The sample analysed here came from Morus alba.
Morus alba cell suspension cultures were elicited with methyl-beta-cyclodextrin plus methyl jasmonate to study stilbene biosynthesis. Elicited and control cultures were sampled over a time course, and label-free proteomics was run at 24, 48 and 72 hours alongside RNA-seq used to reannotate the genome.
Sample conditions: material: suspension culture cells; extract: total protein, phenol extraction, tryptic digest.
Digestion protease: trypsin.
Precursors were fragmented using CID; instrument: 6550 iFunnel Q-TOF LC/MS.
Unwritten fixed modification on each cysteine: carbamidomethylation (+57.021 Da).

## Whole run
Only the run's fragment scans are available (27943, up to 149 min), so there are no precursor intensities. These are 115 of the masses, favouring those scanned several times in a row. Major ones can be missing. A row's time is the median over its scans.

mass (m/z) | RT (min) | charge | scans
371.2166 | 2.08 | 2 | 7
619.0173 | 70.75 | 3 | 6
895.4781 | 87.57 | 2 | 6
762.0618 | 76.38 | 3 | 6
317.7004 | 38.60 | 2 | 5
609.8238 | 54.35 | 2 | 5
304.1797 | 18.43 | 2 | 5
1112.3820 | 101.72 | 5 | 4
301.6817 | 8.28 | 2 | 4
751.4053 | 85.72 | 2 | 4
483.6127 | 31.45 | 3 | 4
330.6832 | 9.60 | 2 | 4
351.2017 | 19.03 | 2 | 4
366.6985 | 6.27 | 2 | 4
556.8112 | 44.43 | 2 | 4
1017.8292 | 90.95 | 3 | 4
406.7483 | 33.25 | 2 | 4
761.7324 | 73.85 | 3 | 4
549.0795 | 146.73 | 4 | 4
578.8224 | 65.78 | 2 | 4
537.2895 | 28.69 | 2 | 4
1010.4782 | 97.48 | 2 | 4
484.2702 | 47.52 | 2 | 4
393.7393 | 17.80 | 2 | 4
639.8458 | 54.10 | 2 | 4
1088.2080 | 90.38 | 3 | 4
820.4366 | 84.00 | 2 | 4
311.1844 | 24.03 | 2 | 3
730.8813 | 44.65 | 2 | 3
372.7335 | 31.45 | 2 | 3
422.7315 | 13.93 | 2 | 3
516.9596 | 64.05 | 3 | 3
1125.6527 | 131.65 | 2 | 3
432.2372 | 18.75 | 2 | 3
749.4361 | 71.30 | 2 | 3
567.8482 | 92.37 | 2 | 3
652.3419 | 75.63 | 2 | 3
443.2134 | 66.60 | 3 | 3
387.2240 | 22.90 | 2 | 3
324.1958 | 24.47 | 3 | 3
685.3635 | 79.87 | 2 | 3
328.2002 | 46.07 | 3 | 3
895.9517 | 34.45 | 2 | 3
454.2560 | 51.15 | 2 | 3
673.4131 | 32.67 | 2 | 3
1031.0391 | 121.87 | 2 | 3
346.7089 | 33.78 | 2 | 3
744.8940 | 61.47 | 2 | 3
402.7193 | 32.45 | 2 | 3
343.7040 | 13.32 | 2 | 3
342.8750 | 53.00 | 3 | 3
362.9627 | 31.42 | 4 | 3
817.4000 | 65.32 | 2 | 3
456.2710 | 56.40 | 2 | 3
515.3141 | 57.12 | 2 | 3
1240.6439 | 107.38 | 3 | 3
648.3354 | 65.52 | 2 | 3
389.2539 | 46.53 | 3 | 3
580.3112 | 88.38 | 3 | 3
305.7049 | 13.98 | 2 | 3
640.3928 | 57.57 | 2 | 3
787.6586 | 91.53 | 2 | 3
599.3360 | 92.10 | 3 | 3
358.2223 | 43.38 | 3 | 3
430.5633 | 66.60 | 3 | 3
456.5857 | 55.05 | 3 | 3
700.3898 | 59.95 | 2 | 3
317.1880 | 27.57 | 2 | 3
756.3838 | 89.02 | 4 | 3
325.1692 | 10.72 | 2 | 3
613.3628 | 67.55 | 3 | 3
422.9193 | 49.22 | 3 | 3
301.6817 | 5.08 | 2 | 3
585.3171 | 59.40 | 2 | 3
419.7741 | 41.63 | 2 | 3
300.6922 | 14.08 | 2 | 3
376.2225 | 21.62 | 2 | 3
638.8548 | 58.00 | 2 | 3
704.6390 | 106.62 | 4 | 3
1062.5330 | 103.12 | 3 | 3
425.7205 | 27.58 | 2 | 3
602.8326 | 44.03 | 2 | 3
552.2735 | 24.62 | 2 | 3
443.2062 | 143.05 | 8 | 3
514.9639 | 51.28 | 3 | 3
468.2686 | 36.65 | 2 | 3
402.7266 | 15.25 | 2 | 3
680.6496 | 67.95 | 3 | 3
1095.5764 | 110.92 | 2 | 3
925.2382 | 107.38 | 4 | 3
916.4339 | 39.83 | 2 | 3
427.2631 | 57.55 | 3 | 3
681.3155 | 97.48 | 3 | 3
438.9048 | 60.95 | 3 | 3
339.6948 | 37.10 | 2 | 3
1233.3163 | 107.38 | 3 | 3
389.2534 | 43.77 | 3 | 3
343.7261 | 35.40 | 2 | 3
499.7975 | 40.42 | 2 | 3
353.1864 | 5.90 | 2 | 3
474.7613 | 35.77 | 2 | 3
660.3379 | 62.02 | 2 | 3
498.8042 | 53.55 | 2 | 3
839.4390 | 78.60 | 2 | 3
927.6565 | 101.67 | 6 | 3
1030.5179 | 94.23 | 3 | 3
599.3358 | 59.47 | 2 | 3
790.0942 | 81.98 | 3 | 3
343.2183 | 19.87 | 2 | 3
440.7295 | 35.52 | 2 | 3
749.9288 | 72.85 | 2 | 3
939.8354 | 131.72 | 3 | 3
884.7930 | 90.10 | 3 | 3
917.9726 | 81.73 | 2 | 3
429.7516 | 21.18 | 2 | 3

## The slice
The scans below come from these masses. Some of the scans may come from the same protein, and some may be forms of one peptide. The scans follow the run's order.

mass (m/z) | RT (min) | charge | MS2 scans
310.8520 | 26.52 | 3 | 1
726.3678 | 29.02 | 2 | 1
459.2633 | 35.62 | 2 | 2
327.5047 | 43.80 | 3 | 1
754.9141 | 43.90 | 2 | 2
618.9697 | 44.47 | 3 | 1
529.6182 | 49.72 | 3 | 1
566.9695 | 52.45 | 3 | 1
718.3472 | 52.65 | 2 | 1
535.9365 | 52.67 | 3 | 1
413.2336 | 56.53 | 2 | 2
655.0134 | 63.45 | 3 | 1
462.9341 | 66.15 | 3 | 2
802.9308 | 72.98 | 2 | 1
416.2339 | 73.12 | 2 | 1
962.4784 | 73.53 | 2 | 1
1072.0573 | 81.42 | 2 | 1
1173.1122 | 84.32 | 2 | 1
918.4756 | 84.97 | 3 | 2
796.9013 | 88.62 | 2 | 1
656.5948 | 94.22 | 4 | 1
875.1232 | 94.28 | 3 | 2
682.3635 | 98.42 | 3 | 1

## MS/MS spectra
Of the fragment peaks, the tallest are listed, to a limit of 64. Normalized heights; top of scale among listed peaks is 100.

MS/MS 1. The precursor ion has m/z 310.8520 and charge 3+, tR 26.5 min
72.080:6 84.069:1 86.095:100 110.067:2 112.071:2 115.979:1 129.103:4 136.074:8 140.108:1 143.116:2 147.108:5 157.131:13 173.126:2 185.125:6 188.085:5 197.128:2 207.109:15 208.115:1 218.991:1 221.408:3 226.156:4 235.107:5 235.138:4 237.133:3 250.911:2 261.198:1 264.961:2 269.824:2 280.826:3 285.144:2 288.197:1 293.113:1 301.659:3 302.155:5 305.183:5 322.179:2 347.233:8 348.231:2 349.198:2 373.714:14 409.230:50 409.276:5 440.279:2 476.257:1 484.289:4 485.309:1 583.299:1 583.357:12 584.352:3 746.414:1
What each peak is:
- 347.23: y3 +SLK
- 484.29: y4 +H
- 583.36: y5 +V
- 746.41: y6 +Y
- 373.71: y6^2+
- 409.23: y7^2+ +A
- 185.13: b2 +IA
- 129.10: y1-H2O
- 157.13: a2
- 235.11: AY internal
- 237.13: VH internal
- 72.08: immonium V
- 86.10: immonium L/I
- 136.07: immonium Y
Candidate: IAYVHSLK
Confidence: almost certain, 98%
Source protein: Band 7 domain-containing protein (L484_001583, W9QC73, Morus notabilis)

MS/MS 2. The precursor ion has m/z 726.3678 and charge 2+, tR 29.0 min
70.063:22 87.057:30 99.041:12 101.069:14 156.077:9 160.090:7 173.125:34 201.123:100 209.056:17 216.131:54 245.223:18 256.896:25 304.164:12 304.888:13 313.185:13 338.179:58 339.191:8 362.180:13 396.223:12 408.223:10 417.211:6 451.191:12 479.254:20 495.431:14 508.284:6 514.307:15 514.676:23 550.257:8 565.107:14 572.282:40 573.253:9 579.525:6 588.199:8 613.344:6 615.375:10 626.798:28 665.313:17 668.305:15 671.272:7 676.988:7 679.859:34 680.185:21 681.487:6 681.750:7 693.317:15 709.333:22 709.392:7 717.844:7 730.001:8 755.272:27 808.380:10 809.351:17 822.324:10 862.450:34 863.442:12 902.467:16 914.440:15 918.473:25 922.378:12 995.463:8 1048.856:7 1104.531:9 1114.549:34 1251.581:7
What each peak is:
- 338.18: y2 +YR
- 550.26: y4 +PD
- 862.45: y7 +PSK
- 1104.53: y10 +GGQ
- 1251.58: y11 +F
- 201.12: b2 +TV
- 902.47: b9
- 1114.55: b11 +PD
- 572.28: b6-H2O
- 573.25: b6-NH3
- 173.13: a2
- 717.84: prec-NH3^2+
- 304.16: VFG internal
- 313.19: PSK internal
- 70.06: immonium P
- 101.07: immonium Q
Candidate: TVFGGQPSKPDYR
Confidence: highly likely, 90%
Source protein: Glutathione reductase (GR, A0A6G8IU05, Morus alba)

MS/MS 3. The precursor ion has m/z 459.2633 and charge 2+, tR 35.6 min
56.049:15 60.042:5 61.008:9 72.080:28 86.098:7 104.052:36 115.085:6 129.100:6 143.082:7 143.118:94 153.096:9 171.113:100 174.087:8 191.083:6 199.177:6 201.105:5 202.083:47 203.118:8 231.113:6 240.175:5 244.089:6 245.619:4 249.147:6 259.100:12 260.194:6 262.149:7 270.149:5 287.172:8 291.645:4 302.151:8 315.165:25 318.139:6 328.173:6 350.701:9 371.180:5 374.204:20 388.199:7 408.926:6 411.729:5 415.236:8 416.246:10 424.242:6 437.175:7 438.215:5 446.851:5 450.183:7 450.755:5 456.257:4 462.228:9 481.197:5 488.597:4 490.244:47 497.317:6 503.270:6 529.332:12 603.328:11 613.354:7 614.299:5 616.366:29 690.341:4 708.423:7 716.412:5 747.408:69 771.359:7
What each peak is:
- 416.25: y4
- 529.33: y5 +L
- 616.37: y6 +S
- 747.41: y7 +M
- 374.20: y7^2+
- 171.11: b2 +AV
- 302.15: b3 +M
- 129.10: y1-H2O
- 415.24: y8-NH3^2+
- 371.18: b4-H2O
- 143.12: a2
- 450.76: prec-NH3^2+
- 231.11: VM internal
- 72.08: immonium V
- 86.10: immonium L/I
- 104.05: immonium M
Candidate: AVMSLPATK
Confidence: highly likely, 90%
Source protein: chorismate synthase (L484_013413, W9RAG6, Morus notabilis)

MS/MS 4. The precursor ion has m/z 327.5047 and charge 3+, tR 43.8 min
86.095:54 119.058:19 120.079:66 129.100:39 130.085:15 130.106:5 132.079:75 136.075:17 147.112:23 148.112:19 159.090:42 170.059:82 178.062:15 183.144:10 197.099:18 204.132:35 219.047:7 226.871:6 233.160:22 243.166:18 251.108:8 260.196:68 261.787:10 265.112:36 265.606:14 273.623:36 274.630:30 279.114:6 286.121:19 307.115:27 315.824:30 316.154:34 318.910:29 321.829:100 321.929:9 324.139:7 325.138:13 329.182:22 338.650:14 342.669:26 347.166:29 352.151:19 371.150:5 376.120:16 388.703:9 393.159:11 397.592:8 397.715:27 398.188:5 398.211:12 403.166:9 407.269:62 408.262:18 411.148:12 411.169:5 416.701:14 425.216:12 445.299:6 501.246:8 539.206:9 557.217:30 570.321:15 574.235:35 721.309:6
What each peak is:
- 147.11: y1 +K
- 260.20: y2 +L
- 407.27: y3 +F
- 204.13: y3^2+
- 570.32: y4 +Y
- 329.18: y5^2+ +S
- 397.72: y6^2+ +H
- 574.24: b4
- 721.31: b5 +F
- 129.10: y1-H2O
- 130.09: y1-NH3
- 243.17: y2-NH3
- 388.70: y6-H2O^2+
- 352.15: b5-H2O^2+
- 321.83: prec-NH3^3+
- 86.10: immonium L/I
- 120.08: immonium F
- 136.08: immonium Y
- 159.09: immonium W
- 130.11: y1-H2O isotope
Candidate: WHSYFLK
Confidence: almost certain, 99%
Source protein: glutaminase (L484_007670, W9RH61, Morus notabilis)

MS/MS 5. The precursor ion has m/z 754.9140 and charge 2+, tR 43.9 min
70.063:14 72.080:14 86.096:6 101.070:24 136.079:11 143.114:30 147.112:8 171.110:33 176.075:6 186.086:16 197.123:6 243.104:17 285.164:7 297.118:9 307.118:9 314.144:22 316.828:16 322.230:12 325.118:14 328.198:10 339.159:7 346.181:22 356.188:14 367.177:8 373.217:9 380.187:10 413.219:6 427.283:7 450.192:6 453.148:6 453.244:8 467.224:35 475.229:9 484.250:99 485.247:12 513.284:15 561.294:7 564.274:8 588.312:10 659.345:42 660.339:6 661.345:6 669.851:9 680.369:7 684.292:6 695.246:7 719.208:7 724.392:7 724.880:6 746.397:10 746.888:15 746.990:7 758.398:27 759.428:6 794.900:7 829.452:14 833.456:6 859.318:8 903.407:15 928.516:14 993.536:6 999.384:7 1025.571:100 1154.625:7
What each peak is:
- 346.18: y4
- 475.23: y5 +E
- 588.31: y6 +I
- 659.35: y7 +A
- 758.40: y8 +V
- 829.45: y9 +A
- 928.52: y10 +V
- 1025.57: y11 +P
- 513.28: y11^2+
- 669.85: y14^2+ +ANQ
- 171.11: b2 +AV
- 356.19: b4 +AN
- 484.25: b5 +Q
- 680.37: b7 +PV
- 661.35: y14-NH3^2+
- 339.16: b4-NH3
- 467.22: b5-NH3
- 564.27: b6-NH3
- 833.46: b9-NH3
- 328.20: a4
- 746.40: prec-NH3^2+
- 186.09: AN internal
- 314.14: ANQ internal
- 70.06: immonium P
- 72.08: immonium V
- 86.10: immonium L/I
- 101.07: immonium Q
Candidate: AVANQPVAVAIEGGGR
Confidence: almost certain, 99%
Source protein: Cysteine proteinase RD21a (L484_008884, W9RJD1, Morus notabilis)

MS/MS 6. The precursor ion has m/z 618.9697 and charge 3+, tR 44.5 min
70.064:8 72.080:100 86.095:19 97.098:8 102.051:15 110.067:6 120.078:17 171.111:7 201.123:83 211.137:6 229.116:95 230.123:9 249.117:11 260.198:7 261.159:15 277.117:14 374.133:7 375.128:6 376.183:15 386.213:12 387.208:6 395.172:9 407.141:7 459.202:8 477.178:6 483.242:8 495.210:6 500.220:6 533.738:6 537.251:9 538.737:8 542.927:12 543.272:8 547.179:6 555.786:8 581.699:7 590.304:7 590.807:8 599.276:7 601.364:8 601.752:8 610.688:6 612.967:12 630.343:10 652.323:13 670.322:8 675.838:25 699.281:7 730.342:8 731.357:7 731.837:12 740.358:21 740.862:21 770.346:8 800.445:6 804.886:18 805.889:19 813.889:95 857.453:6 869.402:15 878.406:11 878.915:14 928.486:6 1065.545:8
What each peak is:
- 386.21: y3 +PNR
- 630.34: y5 +LM
- 800.45: y7 +AV
- 857.45: y8 +G
- 928.49: y9 +A
- 1065.55: y10 +H
- 590.30: y12^2+ +GG
- 675.84: y14^2+ +GN
- 740.36: y15^2+ +E
- 813.89: y16^2+ +F
- 542.93: y16^3+
- 878.41: y17^2+ +E
- 229.12: b2 +VE
- 376.18: b3 +F
- 500.22: y4-NH3
- 731.36: y15-H2O^2+
- 731.84: y15-NH3^2+
- 804.89: y16-H2O^2+
- 869.40: y17-H2O^2+
- 201.12: a2
- 612.97: prec-H2O^3+
- 171.11: AV internal
- 277.12: EF internal
- 70.06: immonium P
- 72.08: immonium V
- 86.10: immonium L/I
- 120.08: immonium F
- 590.81: y12^2+ isotope
- 740.86: y15^2+ isotope
- 878.92: y17^2+ isotope
Candidate: VEFEGNGGHAGAVLMPNR
Confidence: almost certain, 99%
Source protein: Ureidoglycolate hydrolase (L484_016363, W9QEA9, Morus notabilis)

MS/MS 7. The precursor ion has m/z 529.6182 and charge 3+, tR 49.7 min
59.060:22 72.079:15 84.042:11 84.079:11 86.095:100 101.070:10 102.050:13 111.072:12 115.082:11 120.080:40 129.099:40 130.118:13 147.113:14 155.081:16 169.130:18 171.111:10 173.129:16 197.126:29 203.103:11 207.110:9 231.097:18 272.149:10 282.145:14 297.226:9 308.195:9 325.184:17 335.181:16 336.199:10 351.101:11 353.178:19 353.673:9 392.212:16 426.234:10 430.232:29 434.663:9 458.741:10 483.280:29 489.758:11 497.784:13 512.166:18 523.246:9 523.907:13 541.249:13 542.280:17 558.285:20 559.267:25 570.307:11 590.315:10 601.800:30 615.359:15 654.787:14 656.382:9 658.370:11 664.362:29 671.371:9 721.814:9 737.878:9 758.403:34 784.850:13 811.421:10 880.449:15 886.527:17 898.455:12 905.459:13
What each peak is:
- 147.11: y1 +K
- 430.23: y4 +GPE
- 558.29: y5 +Q
- 671.37: y6 +L
- 758.40: y7 +S
- 905.46: y8 +F
- 615.36: y11^2+ +KPV
- 458.74: b8^2+
- 664.36: b6-H2O
- 811.42: b7-H2O
- 898.46: b8-H2O
- 570.31: b10-H2O^2+
- 231.10: a2
- 72.08: immonium V
- 86.10: immonium L/I
- 101.07: immonium Q
- 120.08: immonium F
Candidate: EEVKPVFSLQGPEK
Confidence: almost certain, 99%
Source protein: Band 7 domain-containing protein (L484_001583, W9QC73, Morus notabilis)

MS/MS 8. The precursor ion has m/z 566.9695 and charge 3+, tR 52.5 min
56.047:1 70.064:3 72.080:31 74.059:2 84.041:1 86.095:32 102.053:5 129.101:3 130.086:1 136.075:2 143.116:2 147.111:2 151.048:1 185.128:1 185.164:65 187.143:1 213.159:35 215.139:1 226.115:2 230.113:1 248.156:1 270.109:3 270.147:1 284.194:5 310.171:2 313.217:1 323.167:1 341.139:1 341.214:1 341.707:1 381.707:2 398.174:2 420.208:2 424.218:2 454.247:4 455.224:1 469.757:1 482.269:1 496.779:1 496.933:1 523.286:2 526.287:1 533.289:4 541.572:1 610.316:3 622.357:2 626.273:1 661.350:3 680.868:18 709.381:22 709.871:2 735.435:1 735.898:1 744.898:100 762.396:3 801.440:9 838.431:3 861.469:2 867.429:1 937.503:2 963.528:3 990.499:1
What each peak is:
- 147.11: y1 +K
- 74.06: y1^2+
- 248.16: y2 +T
- 420.21: y4 +DG
- 533.29: y5 +L
- 661.35: y6 +Q
- 762.40: y7 +T
- 381.71: y7^2+
- 861.47: y8 +V
- 990.50: y9 +E
- 213.16: b2 +LV
- 610.32: b6
- 709.38: b7 +V
- 838.43: b8 +E
- 937.50: b9 +V
- 129.10: y1-H2O
- 130.09: y1-NH3
- 185.16: a2
- 230.11: TQ internal
- 70.06: immonium P
- 72.08: immonium V
- 86.10: immonium L/I
- 102.05: immonium E
Candidate: LVGPNEVEVTQLDGTK
Confidence: almost certain, 99%
Source protein: Glutathione reductase (GR, A0A6G8IU05, Morus alba)
Likely also present: VIAGPGDKPMIVVNYK (3+), giving b3 284.19, b4 341.21, y3 424.22, y4 523.29, y5 622.36, y6 735.44, y8 963.53

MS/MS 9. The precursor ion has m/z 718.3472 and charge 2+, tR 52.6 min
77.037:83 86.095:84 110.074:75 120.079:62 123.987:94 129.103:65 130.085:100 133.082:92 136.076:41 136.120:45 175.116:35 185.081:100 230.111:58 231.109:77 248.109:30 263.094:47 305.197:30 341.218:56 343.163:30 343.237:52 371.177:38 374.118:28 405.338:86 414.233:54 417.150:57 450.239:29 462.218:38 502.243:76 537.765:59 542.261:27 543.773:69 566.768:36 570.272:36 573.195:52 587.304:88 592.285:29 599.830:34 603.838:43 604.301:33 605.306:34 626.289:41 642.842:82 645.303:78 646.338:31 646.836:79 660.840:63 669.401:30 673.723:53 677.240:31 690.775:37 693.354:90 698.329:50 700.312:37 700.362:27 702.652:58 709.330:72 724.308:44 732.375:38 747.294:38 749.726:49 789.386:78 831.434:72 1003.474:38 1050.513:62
What each peak is:
- 1003.47: y8
- 502.24: y8^2+
- 537.77: y9^2+ +A
- 587.30: y10^2+ +V
- 660.84: y11^2+ +F
- 570.27: b5
- 698.33: b6 +Q
- 645.30: b11^2+
- 129.10: y1-H2O
- 130.09: y1-NH3
- 709.33: prec-H2O^2+
- 86.10: immonium L/I
- 110.07: immonium H
- 120.08: immonium F
Candidate: DFVAHQSDFLEK
Confidence: almost certain, 99%
Source protein: CS domain-containing protein (L484_006823, W9RP37, Morus notabilis)

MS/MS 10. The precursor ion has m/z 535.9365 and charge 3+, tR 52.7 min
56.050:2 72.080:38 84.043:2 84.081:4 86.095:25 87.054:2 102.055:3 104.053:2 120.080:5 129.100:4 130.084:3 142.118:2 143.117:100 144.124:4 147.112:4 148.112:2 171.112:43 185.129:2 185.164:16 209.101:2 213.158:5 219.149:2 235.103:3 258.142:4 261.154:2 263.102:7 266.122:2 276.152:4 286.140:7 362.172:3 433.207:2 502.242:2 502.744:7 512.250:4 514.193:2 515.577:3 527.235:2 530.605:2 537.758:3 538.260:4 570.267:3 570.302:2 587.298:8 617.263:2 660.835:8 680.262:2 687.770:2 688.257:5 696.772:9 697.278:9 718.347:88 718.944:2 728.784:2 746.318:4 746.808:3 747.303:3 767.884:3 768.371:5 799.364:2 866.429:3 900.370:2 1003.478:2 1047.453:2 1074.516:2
Relative to scan 9, the neutral mass is about 170.11 Da heavier. Shared peaks include that scan's y8, y8^2+, y9^2+, y10^2+ and y11^2+.
What each peak is:
- 147.11: y1 +K
- 276.15: y2 +E
- 866.43: y7
- 1003.48: y8 +H
- 502.24: y8^2+
- 1074.52: y9 +A
- 537.76: y9^2+
- 587.30: y10^2+ +V
- 660.84: y11^2+ +F
- 718.35: y12^2+ +D
- 767.88: y13^2+ +V
- 512.25: y13^3+
- 171.11: b2 +AV
- 286.14: b3 +D
- 433.21: b4 +F
- 129.10: y1-H2O
- 527.24: b10-NH3^2+
- 143.12: a2
- 258.14: a3
- 209.10: AH internal
- 263.10: DF internal
- 266.12: HQ internal
- 362.17: VDF internal
- 72.08: immonium V
- 84.04: immonium E-H2O
- 84.08: immonium K-NH3
- 86.10: immonium L/I
- 102.06: immonium E
- 120.08: immonium F
- 538.26: y9^2+ isotope
Candidate: AVDFVAHQSDFLEK
Confidence: almost certain, 99%
Source protein: CS domain-containing protein (L484_006823, W9RP37, Morus notabilis)

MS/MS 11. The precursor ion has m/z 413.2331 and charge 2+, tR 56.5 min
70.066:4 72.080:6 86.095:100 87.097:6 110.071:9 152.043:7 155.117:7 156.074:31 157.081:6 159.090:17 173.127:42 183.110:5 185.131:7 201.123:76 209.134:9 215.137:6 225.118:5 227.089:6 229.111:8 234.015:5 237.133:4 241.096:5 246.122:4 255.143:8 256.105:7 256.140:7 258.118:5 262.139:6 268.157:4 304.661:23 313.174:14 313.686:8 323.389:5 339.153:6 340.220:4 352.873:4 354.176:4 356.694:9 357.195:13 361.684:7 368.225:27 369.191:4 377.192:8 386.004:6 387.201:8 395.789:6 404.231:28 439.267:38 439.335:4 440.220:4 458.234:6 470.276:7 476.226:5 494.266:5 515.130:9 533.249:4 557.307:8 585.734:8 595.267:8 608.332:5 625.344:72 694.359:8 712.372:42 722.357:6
What each peak is:
- 156.07: y1 +H
- 255.14: y2 +V
- 368.23: y3 +L
- 439.27: y4 +A
- 625.34: y5 +W
- 313.17: y5^2+
- 712.37: y6 +S
- 356.69: y6^2+
- 201.12: b2 +LS
- 387.20: b3 +W
- 458.23: b4 +A
- 237.13: y2-H2O
- 694.36: y6-H2O
- 183.11: b2-H2O
- 369.19: b3-H2O
- 440.22: b4-H2O
- 173.13: a2
- 404.23: prec-H2O^2+
- 470.28: WALV internal
- 72.08: immonium V
- 86.10: immonium L/I
- 110.07: immonium H
- 159.09: immonium W
Candidate: LSWALVH
Confidence: almost certain, 99%
Source protein: Mitochondrial fission 1 protein (L484_002548, W9S2K9, Morus notabilis)

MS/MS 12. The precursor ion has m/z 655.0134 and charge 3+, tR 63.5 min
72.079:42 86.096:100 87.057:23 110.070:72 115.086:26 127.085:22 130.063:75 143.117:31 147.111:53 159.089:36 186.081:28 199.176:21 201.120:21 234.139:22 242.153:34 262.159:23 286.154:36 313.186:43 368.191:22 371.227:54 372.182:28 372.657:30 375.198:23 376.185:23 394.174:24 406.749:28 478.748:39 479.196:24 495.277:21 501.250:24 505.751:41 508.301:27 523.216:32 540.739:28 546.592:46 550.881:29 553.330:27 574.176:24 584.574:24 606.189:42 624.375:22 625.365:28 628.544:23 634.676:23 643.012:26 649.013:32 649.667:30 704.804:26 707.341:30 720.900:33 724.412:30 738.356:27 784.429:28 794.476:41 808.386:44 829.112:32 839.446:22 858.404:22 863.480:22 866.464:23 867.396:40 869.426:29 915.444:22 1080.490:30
What each peak is:
- 147.11: y1 +K
- 394.17: y3 +CS
- 523.22: y4 +E
- 707.34: y6 +AL
- 808.39: y7 +T
- 1080.49: y10 +ANS
- 371.23: b4
- 624.38: b7-H2O
- 794.48: b9-H2O
- 143.12: a2
- 649.01: prec-H2O^3+
- 313.19: VAAA internal
- 72.08: immonium V
- 86.10: immonium L/I
Candidate: LGTVATVVAAANSTALECSK
Confidence: highly likely, 90%
Source protein: PH domain-containing protein (L484_013293, W9R3A2, Morus notabilis)

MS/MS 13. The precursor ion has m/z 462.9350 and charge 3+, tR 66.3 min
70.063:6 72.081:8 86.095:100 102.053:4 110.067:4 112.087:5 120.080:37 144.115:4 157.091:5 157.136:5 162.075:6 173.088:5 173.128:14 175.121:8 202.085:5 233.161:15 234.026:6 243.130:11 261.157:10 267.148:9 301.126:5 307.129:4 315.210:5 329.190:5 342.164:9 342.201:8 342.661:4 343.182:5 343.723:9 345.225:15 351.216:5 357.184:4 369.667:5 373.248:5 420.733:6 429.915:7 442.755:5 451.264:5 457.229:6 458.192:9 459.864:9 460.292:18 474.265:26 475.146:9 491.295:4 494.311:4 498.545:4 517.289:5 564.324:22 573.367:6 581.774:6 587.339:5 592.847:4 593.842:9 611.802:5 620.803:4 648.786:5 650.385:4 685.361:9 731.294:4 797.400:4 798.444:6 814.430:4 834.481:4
What each peak is: -
Candidate: unknown

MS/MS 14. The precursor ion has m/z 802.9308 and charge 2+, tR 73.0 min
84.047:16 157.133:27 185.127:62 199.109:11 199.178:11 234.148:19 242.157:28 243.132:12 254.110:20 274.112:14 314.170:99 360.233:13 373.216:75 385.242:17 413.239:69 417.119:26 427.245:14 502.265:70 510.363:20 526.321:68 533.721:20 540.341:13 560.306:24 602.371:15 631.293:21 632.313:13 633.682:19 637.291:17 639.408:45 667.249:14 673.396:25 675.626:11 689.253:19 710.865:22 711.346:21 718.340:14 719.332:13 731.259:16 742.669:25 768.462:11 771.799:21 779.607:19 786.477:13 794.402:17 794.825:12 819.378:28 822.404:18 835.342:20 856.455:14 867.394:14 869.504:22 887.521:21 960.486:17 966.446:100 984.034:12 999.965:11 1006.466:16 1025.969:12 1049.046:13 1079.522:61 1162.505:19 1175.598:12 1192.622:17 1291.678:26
What each peak is:
- 373.22: y3 +PTR
- 502.27: y4 +E
- 631.29: y5 +E
- 718.34: y6 +S
- 819.38: y7 +T
- 966.45: y8 +F
- 1079.52: y9 +L
- 1192.62: y10 +I
- 1291.68: y11 +V
- 710.87: y12^2+ +E
- 185.13: b2 +AI
- 314.17: b3 +E
- 413.24: b4 +V
- 526.32: b5 +I
- 639.41: b6 +L
- 786.48: b7 +F
- 887.52: b8 +T
- 1175.60: y10-NH3
- 768.46: b7-H2O
- 869.50: b8-H2O
- 157.13: a2
- 385.24: a4
- 794.40: prec-NH3^2+
- 243.13: IE internal
Candidate: AIEVILFTSEEPTR
Confidence: almost certain, 99%
Source protein: Ureidoglycolate hydrolase (L484_016363, W9QEA9, Morus notabilis)

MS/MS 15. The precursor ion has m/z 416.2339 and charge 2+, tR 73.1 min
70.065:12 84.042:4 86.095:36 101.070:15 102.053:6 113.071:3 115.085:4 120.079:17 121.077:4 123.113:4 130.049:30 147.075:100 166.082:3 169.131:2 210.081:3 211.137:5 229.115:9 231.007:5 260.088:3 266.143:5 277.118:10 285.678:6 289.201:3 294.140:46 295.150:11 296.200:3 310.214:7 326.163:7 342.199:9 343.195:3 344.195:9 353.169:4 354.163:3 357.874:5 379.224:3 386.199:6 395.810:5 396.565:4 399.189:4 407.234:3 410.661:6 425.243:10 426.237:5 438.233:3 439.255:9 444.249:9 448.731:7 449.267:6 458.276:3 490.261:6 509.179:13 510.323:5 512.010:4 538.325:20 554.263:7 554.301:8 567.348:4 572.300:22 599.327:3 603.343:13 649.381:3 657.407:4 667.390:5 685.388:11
What each peak is:
- 147.08: y1 +Q
- 294.14: y2 +F
- 490.26: y4 +PV
- 603.34: y5 +L
- 229.12: b2 +ID
- 342.20: b3 +L
- 439.26: b4 +P
- 538.33: b5 +V
- 685.39: b6 +F
- 130.05: y1-NH3
- 277.12: y2-NH3
- 667.39: b6-H2O
- 510.32: a5
- 407.23: prec-H2O^2+
- 344.20: PVF internal
- 70.07: immonium P
- 84.04: immonium Q-NH3
- 86.10: immonium L/I
- 101.07: immonium Q
- 120.08: immonium F
Candidate: IDLPVFQ
Confidence: highly likely, 95%
Source protein: glutaminase (L484_007670, W9RH61, Morus notabilis)

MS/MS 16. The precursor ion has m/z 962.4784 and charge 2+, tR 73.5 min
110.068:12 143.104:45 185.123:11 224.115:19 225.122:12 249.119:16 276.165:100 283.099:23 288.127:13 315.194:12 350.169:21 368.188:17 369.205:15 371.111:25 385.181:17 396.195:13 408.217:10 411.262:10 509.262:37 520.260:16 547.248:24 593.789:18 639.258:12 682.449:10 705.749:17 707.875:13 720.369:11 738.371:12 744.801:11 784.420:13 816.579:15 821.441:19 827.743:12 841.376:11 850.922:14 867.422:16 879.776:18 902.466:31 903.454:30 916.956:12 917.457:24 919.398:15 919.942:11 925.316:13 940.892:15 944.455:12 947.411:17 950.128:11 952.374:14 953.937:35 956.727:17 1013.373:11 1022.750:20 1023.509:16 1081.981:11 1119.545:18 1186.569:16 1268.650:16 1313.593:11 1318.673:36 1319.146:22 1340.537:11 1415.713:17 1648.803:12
What each peak is:
- 276.17: y2 +TR
- 902.47: y8
- 520.26: y9^2+ +H
- 1186.57: y10 +F
- 593.79: y10^2+
- 1415.71: y13 +GTA
- 821.44: y15^2+ +LL
- 283.10: b3 +[Gln->pyro-Glu]-QGN
- 396.20: b4 +L
- 509.26: b5 +L
- 738.37: b8 +GTA
- 1119.55: b11 +FHP
- 1648.80: b16
- 720.37: b8-H2O
- 867.42: b9-H2O
- 368.19: a4
- 110.07: immonium H
Candidate: [Gln->pyro-Glu]-QGNLLGTAFHPELTADTR
Confidence: highly likely, 90%
Source protein: glutaminase (L484_007670, W9RH61, Morus notabilis)

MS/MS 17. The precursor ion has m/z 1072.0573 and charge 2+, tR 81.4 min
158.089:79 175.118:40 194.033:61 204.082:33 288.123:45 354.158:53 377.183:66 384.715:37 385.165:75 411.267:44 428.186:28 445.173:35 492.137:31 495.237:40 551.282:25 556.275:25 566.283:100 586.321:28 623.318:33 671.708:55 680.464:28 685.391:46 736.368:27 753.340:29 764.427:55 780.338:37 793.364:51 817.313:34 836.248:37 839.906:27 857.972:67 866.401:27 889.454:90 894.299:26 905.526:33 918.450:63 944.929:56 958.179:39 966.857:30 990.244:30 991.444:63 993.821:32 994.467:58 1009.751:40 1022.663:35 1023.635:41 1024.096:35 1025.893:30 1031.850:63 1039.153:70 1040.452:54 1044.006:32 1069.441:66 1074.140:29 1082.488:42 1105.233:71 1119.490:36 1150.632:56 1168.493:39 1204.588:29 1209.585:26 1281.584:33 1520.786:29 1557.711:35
What each peak is:
- 175.12: y1 +R
- 551.28: y5
- 1520.79: y14
- 566.28: b5
- 623.32: b6 +G
- 994.47: b9 +EEI
- 1281.58: b12 +TAD
- 158.09: y1-NH3
Candidate: VITDHGEEITADVVLFATGR
Confidence: highly likely, 90%
Source protein: Glutathione reductase (GR, A0A6G8IU05, Morus alba)

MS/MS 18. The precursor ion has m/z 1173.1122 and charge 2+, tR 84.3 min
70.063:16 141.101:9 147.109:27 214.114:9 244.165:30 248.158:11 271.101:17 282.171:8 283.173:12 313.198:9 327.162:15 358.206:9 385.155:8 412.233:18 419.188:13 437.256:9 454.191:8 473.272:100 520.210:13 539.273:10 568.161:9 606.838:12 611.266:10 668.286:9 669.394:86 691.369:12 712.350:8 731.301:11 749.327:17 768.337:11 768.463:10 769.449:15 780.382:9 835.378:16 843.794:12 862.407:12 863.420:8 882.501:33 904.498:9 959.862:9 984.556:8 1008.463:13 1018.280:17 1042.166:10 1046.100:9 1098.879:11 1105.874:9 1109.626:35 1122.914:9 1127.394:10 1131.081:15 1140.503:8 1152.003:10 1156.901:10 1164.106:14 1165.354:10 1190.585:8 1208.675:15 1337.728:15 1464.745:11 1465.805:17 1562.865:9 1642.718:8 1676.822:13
What each peak is: -
Candidate: no confident match

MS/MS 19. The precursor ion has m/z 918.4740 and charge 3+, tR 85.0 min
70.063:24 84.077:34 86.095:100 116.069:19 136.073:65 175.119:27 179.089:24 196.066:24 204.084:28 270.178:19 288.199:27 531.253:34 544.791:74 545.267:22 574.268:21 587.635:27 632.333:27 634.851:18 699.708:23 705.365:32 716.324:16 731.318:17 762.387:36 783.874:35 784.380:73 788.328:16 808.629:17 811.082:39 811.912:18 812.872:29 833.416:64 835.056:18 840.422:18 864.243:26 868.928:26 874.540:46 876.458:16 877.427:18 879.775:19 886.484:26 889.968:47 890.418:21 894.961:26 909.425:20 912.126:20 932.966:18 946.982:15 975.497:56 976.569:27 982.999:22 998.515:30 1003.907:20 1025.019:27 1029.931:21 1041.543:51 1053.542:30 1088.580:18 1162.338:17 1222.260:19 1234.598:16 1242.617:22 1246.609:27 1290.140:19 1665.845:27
What each peak is:
- 175.12: y1 +R
- 288.20: y2 +I
- 705.37: y6
- 762.39: y7 +G
- 975.50: y10 +GGV
- 1088.58: y11 +I
- 544.79: y11^2+
- 1041.54: y20^2+
- 1242.62: y23^2+ +CEL
- 270.18: b3 +VGI
- 632.33: b11^2+
- 783.87: b14^2+ +SSE
- 1665.85: b15 +V
- 833.42: b15^2+
- 889.97: b16^2+ +I
- 946.98: b18^2+ +GG
- 1025.02: b20^2+ +VG
- 1053.54: b21^2+ +G
- 1290.14: b25^2+
- 70.06: immonium P
- 86.10: immonium L/I
Candidate: VGICELPFHPISSEVIGGVGGTCVIR
Confidence: highly likely, 90%
Source protein: Glutathione reductase (GR, A0A6G8IU05, Morus alba)

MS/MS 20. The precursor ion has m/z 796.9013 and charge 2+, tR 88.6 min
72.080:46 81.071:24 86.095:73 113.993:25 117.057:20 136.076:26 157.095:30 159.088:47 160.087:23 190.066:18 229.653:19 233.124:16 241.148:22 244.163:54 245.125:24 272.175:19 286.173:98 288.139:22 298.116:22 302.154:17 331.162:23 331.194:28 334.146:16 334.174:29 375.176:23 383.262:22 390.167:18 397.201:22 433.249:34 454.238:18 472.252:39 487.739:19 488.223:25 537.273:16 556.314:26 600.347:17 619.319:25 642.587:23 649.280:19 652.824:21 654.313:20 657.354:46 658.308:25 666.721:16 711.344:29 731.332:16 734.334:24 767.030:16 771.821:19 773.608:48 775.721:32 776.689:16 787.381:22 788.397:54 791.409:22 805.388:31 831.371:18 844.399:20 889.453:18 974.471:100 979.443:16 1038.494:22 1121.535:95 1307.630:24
What each peak is: -
Candidate: unassigned

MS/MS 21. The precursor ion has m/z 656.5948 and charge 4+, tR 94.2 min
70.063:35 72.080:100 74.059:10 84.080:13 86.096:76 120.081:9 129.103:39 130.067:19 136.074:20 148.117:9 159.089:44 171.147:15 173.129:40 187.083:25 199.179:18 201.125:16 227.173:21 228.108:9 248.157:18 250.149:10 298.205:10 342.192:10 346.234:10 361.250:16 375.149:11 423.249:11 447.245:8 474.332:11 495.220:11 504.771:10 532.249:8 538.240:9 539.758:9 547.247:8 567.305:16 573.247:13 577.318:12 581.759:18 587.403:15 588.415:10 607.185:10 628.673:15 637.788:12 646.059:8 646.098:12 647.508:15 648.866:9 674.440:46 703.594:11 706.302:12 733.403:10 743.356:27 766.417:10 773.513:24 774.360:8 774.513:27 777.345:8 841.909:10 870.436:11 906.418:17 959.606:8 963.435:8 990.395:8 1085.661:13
What each peak is:
- 74.06: y1^2+ +K
- 248.16: y2 +T
- 361.25: y3 +L
- 474.33: y4 +L
- 587.40: y5 +I
- 674.44: y6 +S
- 773.51: y7 +V
- 959.61: y9 +SV
- 201.13: b2 +SI
- 743.36: b7
- 906.42: b8 +Y
- 129.10: y1-H2O
- 538.24: b9-NH3^2+
- 581.76: b10-NH3^2+
- 173.13: a2
- 199.18: IL-CO internal
- 227.17: IL internal
- 70.06: immonium P
- 72.08: immonium V
- 84.08: immonium K-NH3
- 86.10: immonium L/I
- 136.07: immonium Y
- 159.09: immonium W
Candidate: SIKPDDSYWSIEDQSVVSILLTK
Confidence: almost certain, 99%
Source protein: CS domain-containing protein (L484_006823, W9RP37, Morus notabilis)

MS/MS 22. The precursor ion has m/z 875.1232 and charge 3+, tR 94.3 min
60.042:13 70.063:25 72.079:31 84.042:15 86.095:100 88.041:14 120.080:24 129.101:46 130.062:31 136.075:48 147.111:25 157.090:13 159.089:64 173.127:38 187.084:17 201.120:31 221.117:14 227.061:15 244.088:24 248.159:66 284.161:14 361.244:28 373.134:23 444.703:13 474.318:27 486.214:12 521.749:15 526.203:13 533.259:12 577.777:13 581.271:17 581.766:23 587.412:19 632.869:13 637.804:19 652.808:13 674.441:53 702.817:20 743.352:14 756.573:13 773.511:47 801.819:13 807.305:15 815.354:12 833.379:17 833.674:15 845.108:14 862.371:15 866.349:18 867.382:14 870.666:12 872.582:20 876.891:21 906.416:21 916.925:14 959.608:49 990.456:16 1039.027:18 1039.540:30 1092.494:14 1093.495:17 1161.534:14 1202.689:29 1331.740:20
The same neutral mass as scan 21, at another charge and at about the same time. Recurring here: scan 21's b7, b8, y2, y3, y5, y6, y7 and y9.
What each peak is:
- 147.11: y1 +K
- 248.16: y2 +T
- 361.24: y3 +L
- 474.32: y4 +L
- 587.41: y5 +I
- 674.44: y6 +S
- 773.51: y7 +V
- 872.58: y8 +V
- 959.61: y9 +S
- 1202.69: y11 +DQ
- 1331.74: y12 +E
- 201.12: b2 +SI
- 743.35: b7
- 906.42: b8 +Y
- 1092.49: b9 +W
- 129.10: y1-H2O
- 444.70: b8-H2O^2+
- 1161.53: b10-H2O
- 581.27: b10-H2O^2+
- 637.80: b11-H2O^2+
- 702.82: b12-NH3^2+
- 867.38: b15-H2O^2+
- 916.93: b16-H2O^2+
- 173.13: a2
- 373.13: EDQ internal
- 486.21: IEDQ internal
- 70.06: immonium P
- 72.08: immonium V
- 86.10: immonium L/I
- 136.08: immonium Y
- 159.09: immonium W
- 1093.50: b9 isotope
Candidate: SIKPDDSYWSIEDQSVVSILLTK
Confidence: almost certain, 99%
Source protein: CS domain-containing protein (L484_006823, W9RP37, Morus notabilis)

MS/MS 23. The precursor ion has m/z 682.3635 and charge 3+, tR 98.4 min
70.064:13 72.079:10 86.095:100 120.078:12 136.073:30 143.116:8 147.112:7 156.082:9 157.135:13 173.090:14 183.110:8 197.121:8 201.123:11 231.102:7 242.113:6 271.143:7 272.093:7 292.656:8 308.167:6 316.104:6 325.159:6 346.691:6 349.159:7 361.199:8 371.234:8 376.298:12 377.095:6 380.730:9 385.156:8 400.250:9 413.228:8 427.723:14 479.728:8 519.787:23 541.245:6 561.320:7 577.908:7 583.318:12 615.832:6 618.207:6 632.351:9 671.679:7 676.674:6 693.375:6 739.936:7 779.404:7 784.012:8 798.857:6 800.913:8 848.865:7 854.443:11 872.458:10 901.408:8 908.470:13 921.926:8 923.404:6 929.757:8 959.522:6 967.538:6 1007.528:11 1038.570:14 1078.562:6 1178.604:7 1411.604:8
What each peak is:
- 361.20: y2 +WR
- 561.32: y4 +SI
- 632.35: y5 +A
- 908.47: y7 +EF
- 1007.53: y8 +V
- 1078.56: y9 +A
- 308.17: b3 +HAV
- 854.44: b9
- 427.72: b9^2+
- 967.54: b10 +I
- 1038.57: b11 +A
- 519.79: b11^2+
- 72.08: immonium V
- 86.10: immonium L/I
- 120.08: immonium F
Candidate: HAVVLGGGYIAVEFASIWR
Confidence: highly likely, 90%
Source protein: Glutathione reductase (GR, A0A6G8IU05, Morus alba)

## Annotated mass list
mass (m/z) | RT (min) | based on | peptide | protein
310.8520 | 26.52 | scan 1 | IAYVHSLK | Band 7 domain-containing protein (W9QC73)
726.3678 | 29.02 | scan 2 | TVFGGQPSKPDYR | Glutathione reductase (A0A6G8IU05)
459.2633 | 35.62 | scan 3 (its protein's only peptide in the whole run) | AVMSLPATK | chorismate synthase (W9RAG6) (rests on one peptide)
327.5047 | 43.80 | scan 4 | WHSYFLK | glutaminase (W9RH61)
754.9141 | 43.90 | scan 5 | AVANQPVAVAIEGGGR | Cysteine proteinase RD21a (W9RJD1)
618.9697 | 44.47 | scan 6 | VEFEGNGGHAGAVLMPNR | Ureidoglycolate hydrolase (W9QEA9)
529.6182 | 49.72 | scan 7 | EEVKPVFSLQGPEK | Band 7 domain-containing protein (W9QC73)
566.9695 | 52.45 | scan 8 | LVGPNEVEVTQLDGTK | Glutathione reductase (A0A6G8IU05)
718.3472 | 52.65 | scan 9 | DFVAHQSDFLEK | CS domain-containing protein (W9RP37)
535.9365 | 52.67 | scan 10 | AVDFVAHQSDFLEK | CS domain-containing protein (W9RP37)
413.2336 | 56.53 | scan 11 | LSWALVH | Mitochondrial fission 1 protein (W9S2K9)
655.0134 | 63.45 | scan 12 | LGTVATVVAAANSTALECSK | PH domain-containing protein (W9R3A2)
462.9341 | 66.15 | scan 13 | unknown | -
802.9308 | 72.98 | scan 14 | AIEVILFTSEEPTR | Ureidoglycolate hydrolase (W9QEA9)
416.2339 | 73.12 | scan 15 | IDLPVFQ | glutaminase (W9RH61)
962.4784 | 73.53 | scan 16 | [Gln->pyro-Glu]-QGNLLGTAFHPELTADTR | glutaminase (W9RH61)
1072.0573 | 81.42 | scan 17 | VITDHGEEITADVVLFATGR | Glutathione reductase (A0A6G8IU05)
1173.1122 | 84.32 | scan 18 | unknown | -
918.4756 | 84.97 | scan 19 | VGICELPFHPISSEVIGGVGGTCVIR | Glutathione reductase (A0A6G8IU05)
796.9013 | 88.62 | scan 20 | unknown | -
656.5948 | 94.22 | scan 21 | SIKPDDSYWSIEDQSVVSILLTK | CS domain-containing protein (W9RP37)
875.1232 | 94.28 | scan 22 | SIKPDDSYWSIEDQSVVSILLTK | CS domain-containing protein (W9RP37)
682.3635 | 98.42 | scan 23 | HAVVLGGGYIAVEFASIWR | Glutathione reductase (A0A6G8IU05)

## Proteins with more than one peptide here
- Scans 1 and 7: 2 peptides of Band 7 domain-containing protein (L484_001583, W9QC73, Morus notabilis). These scans cover residues 138-145 and 444-457 of its 459 residues.
- Scans 2, 8, 17, 19 and 23: 5 peptides of Glutathione reductase (GR, A0A6G8IU05, Morus alba). These scans cover residues 48-73, 145-160, 202-220, 276-295 and 356-368 of its 496 residues.
- Scans 4, 15 and 16: 3 peptides of glutaminase (L484_007670, W9RH61, Morus notabilis). These scans cover residues 194-218 and 245-251 of its 251 residues.
- Scans 6 and 14: 2 peptides of Ureidoglycolate hydrolase (L484_016363, W9QEA9, Morus notabilis). These scans cover residues 171-184 and 277-294 of its 471 residues.
- Scans 9, 10, 21 and 22: 3 peptides of CS domain-containing protein (L484_006823, W9RP37, Morus notabilis). These scans cover residues 45-58 and 204-226 of its 310 residues.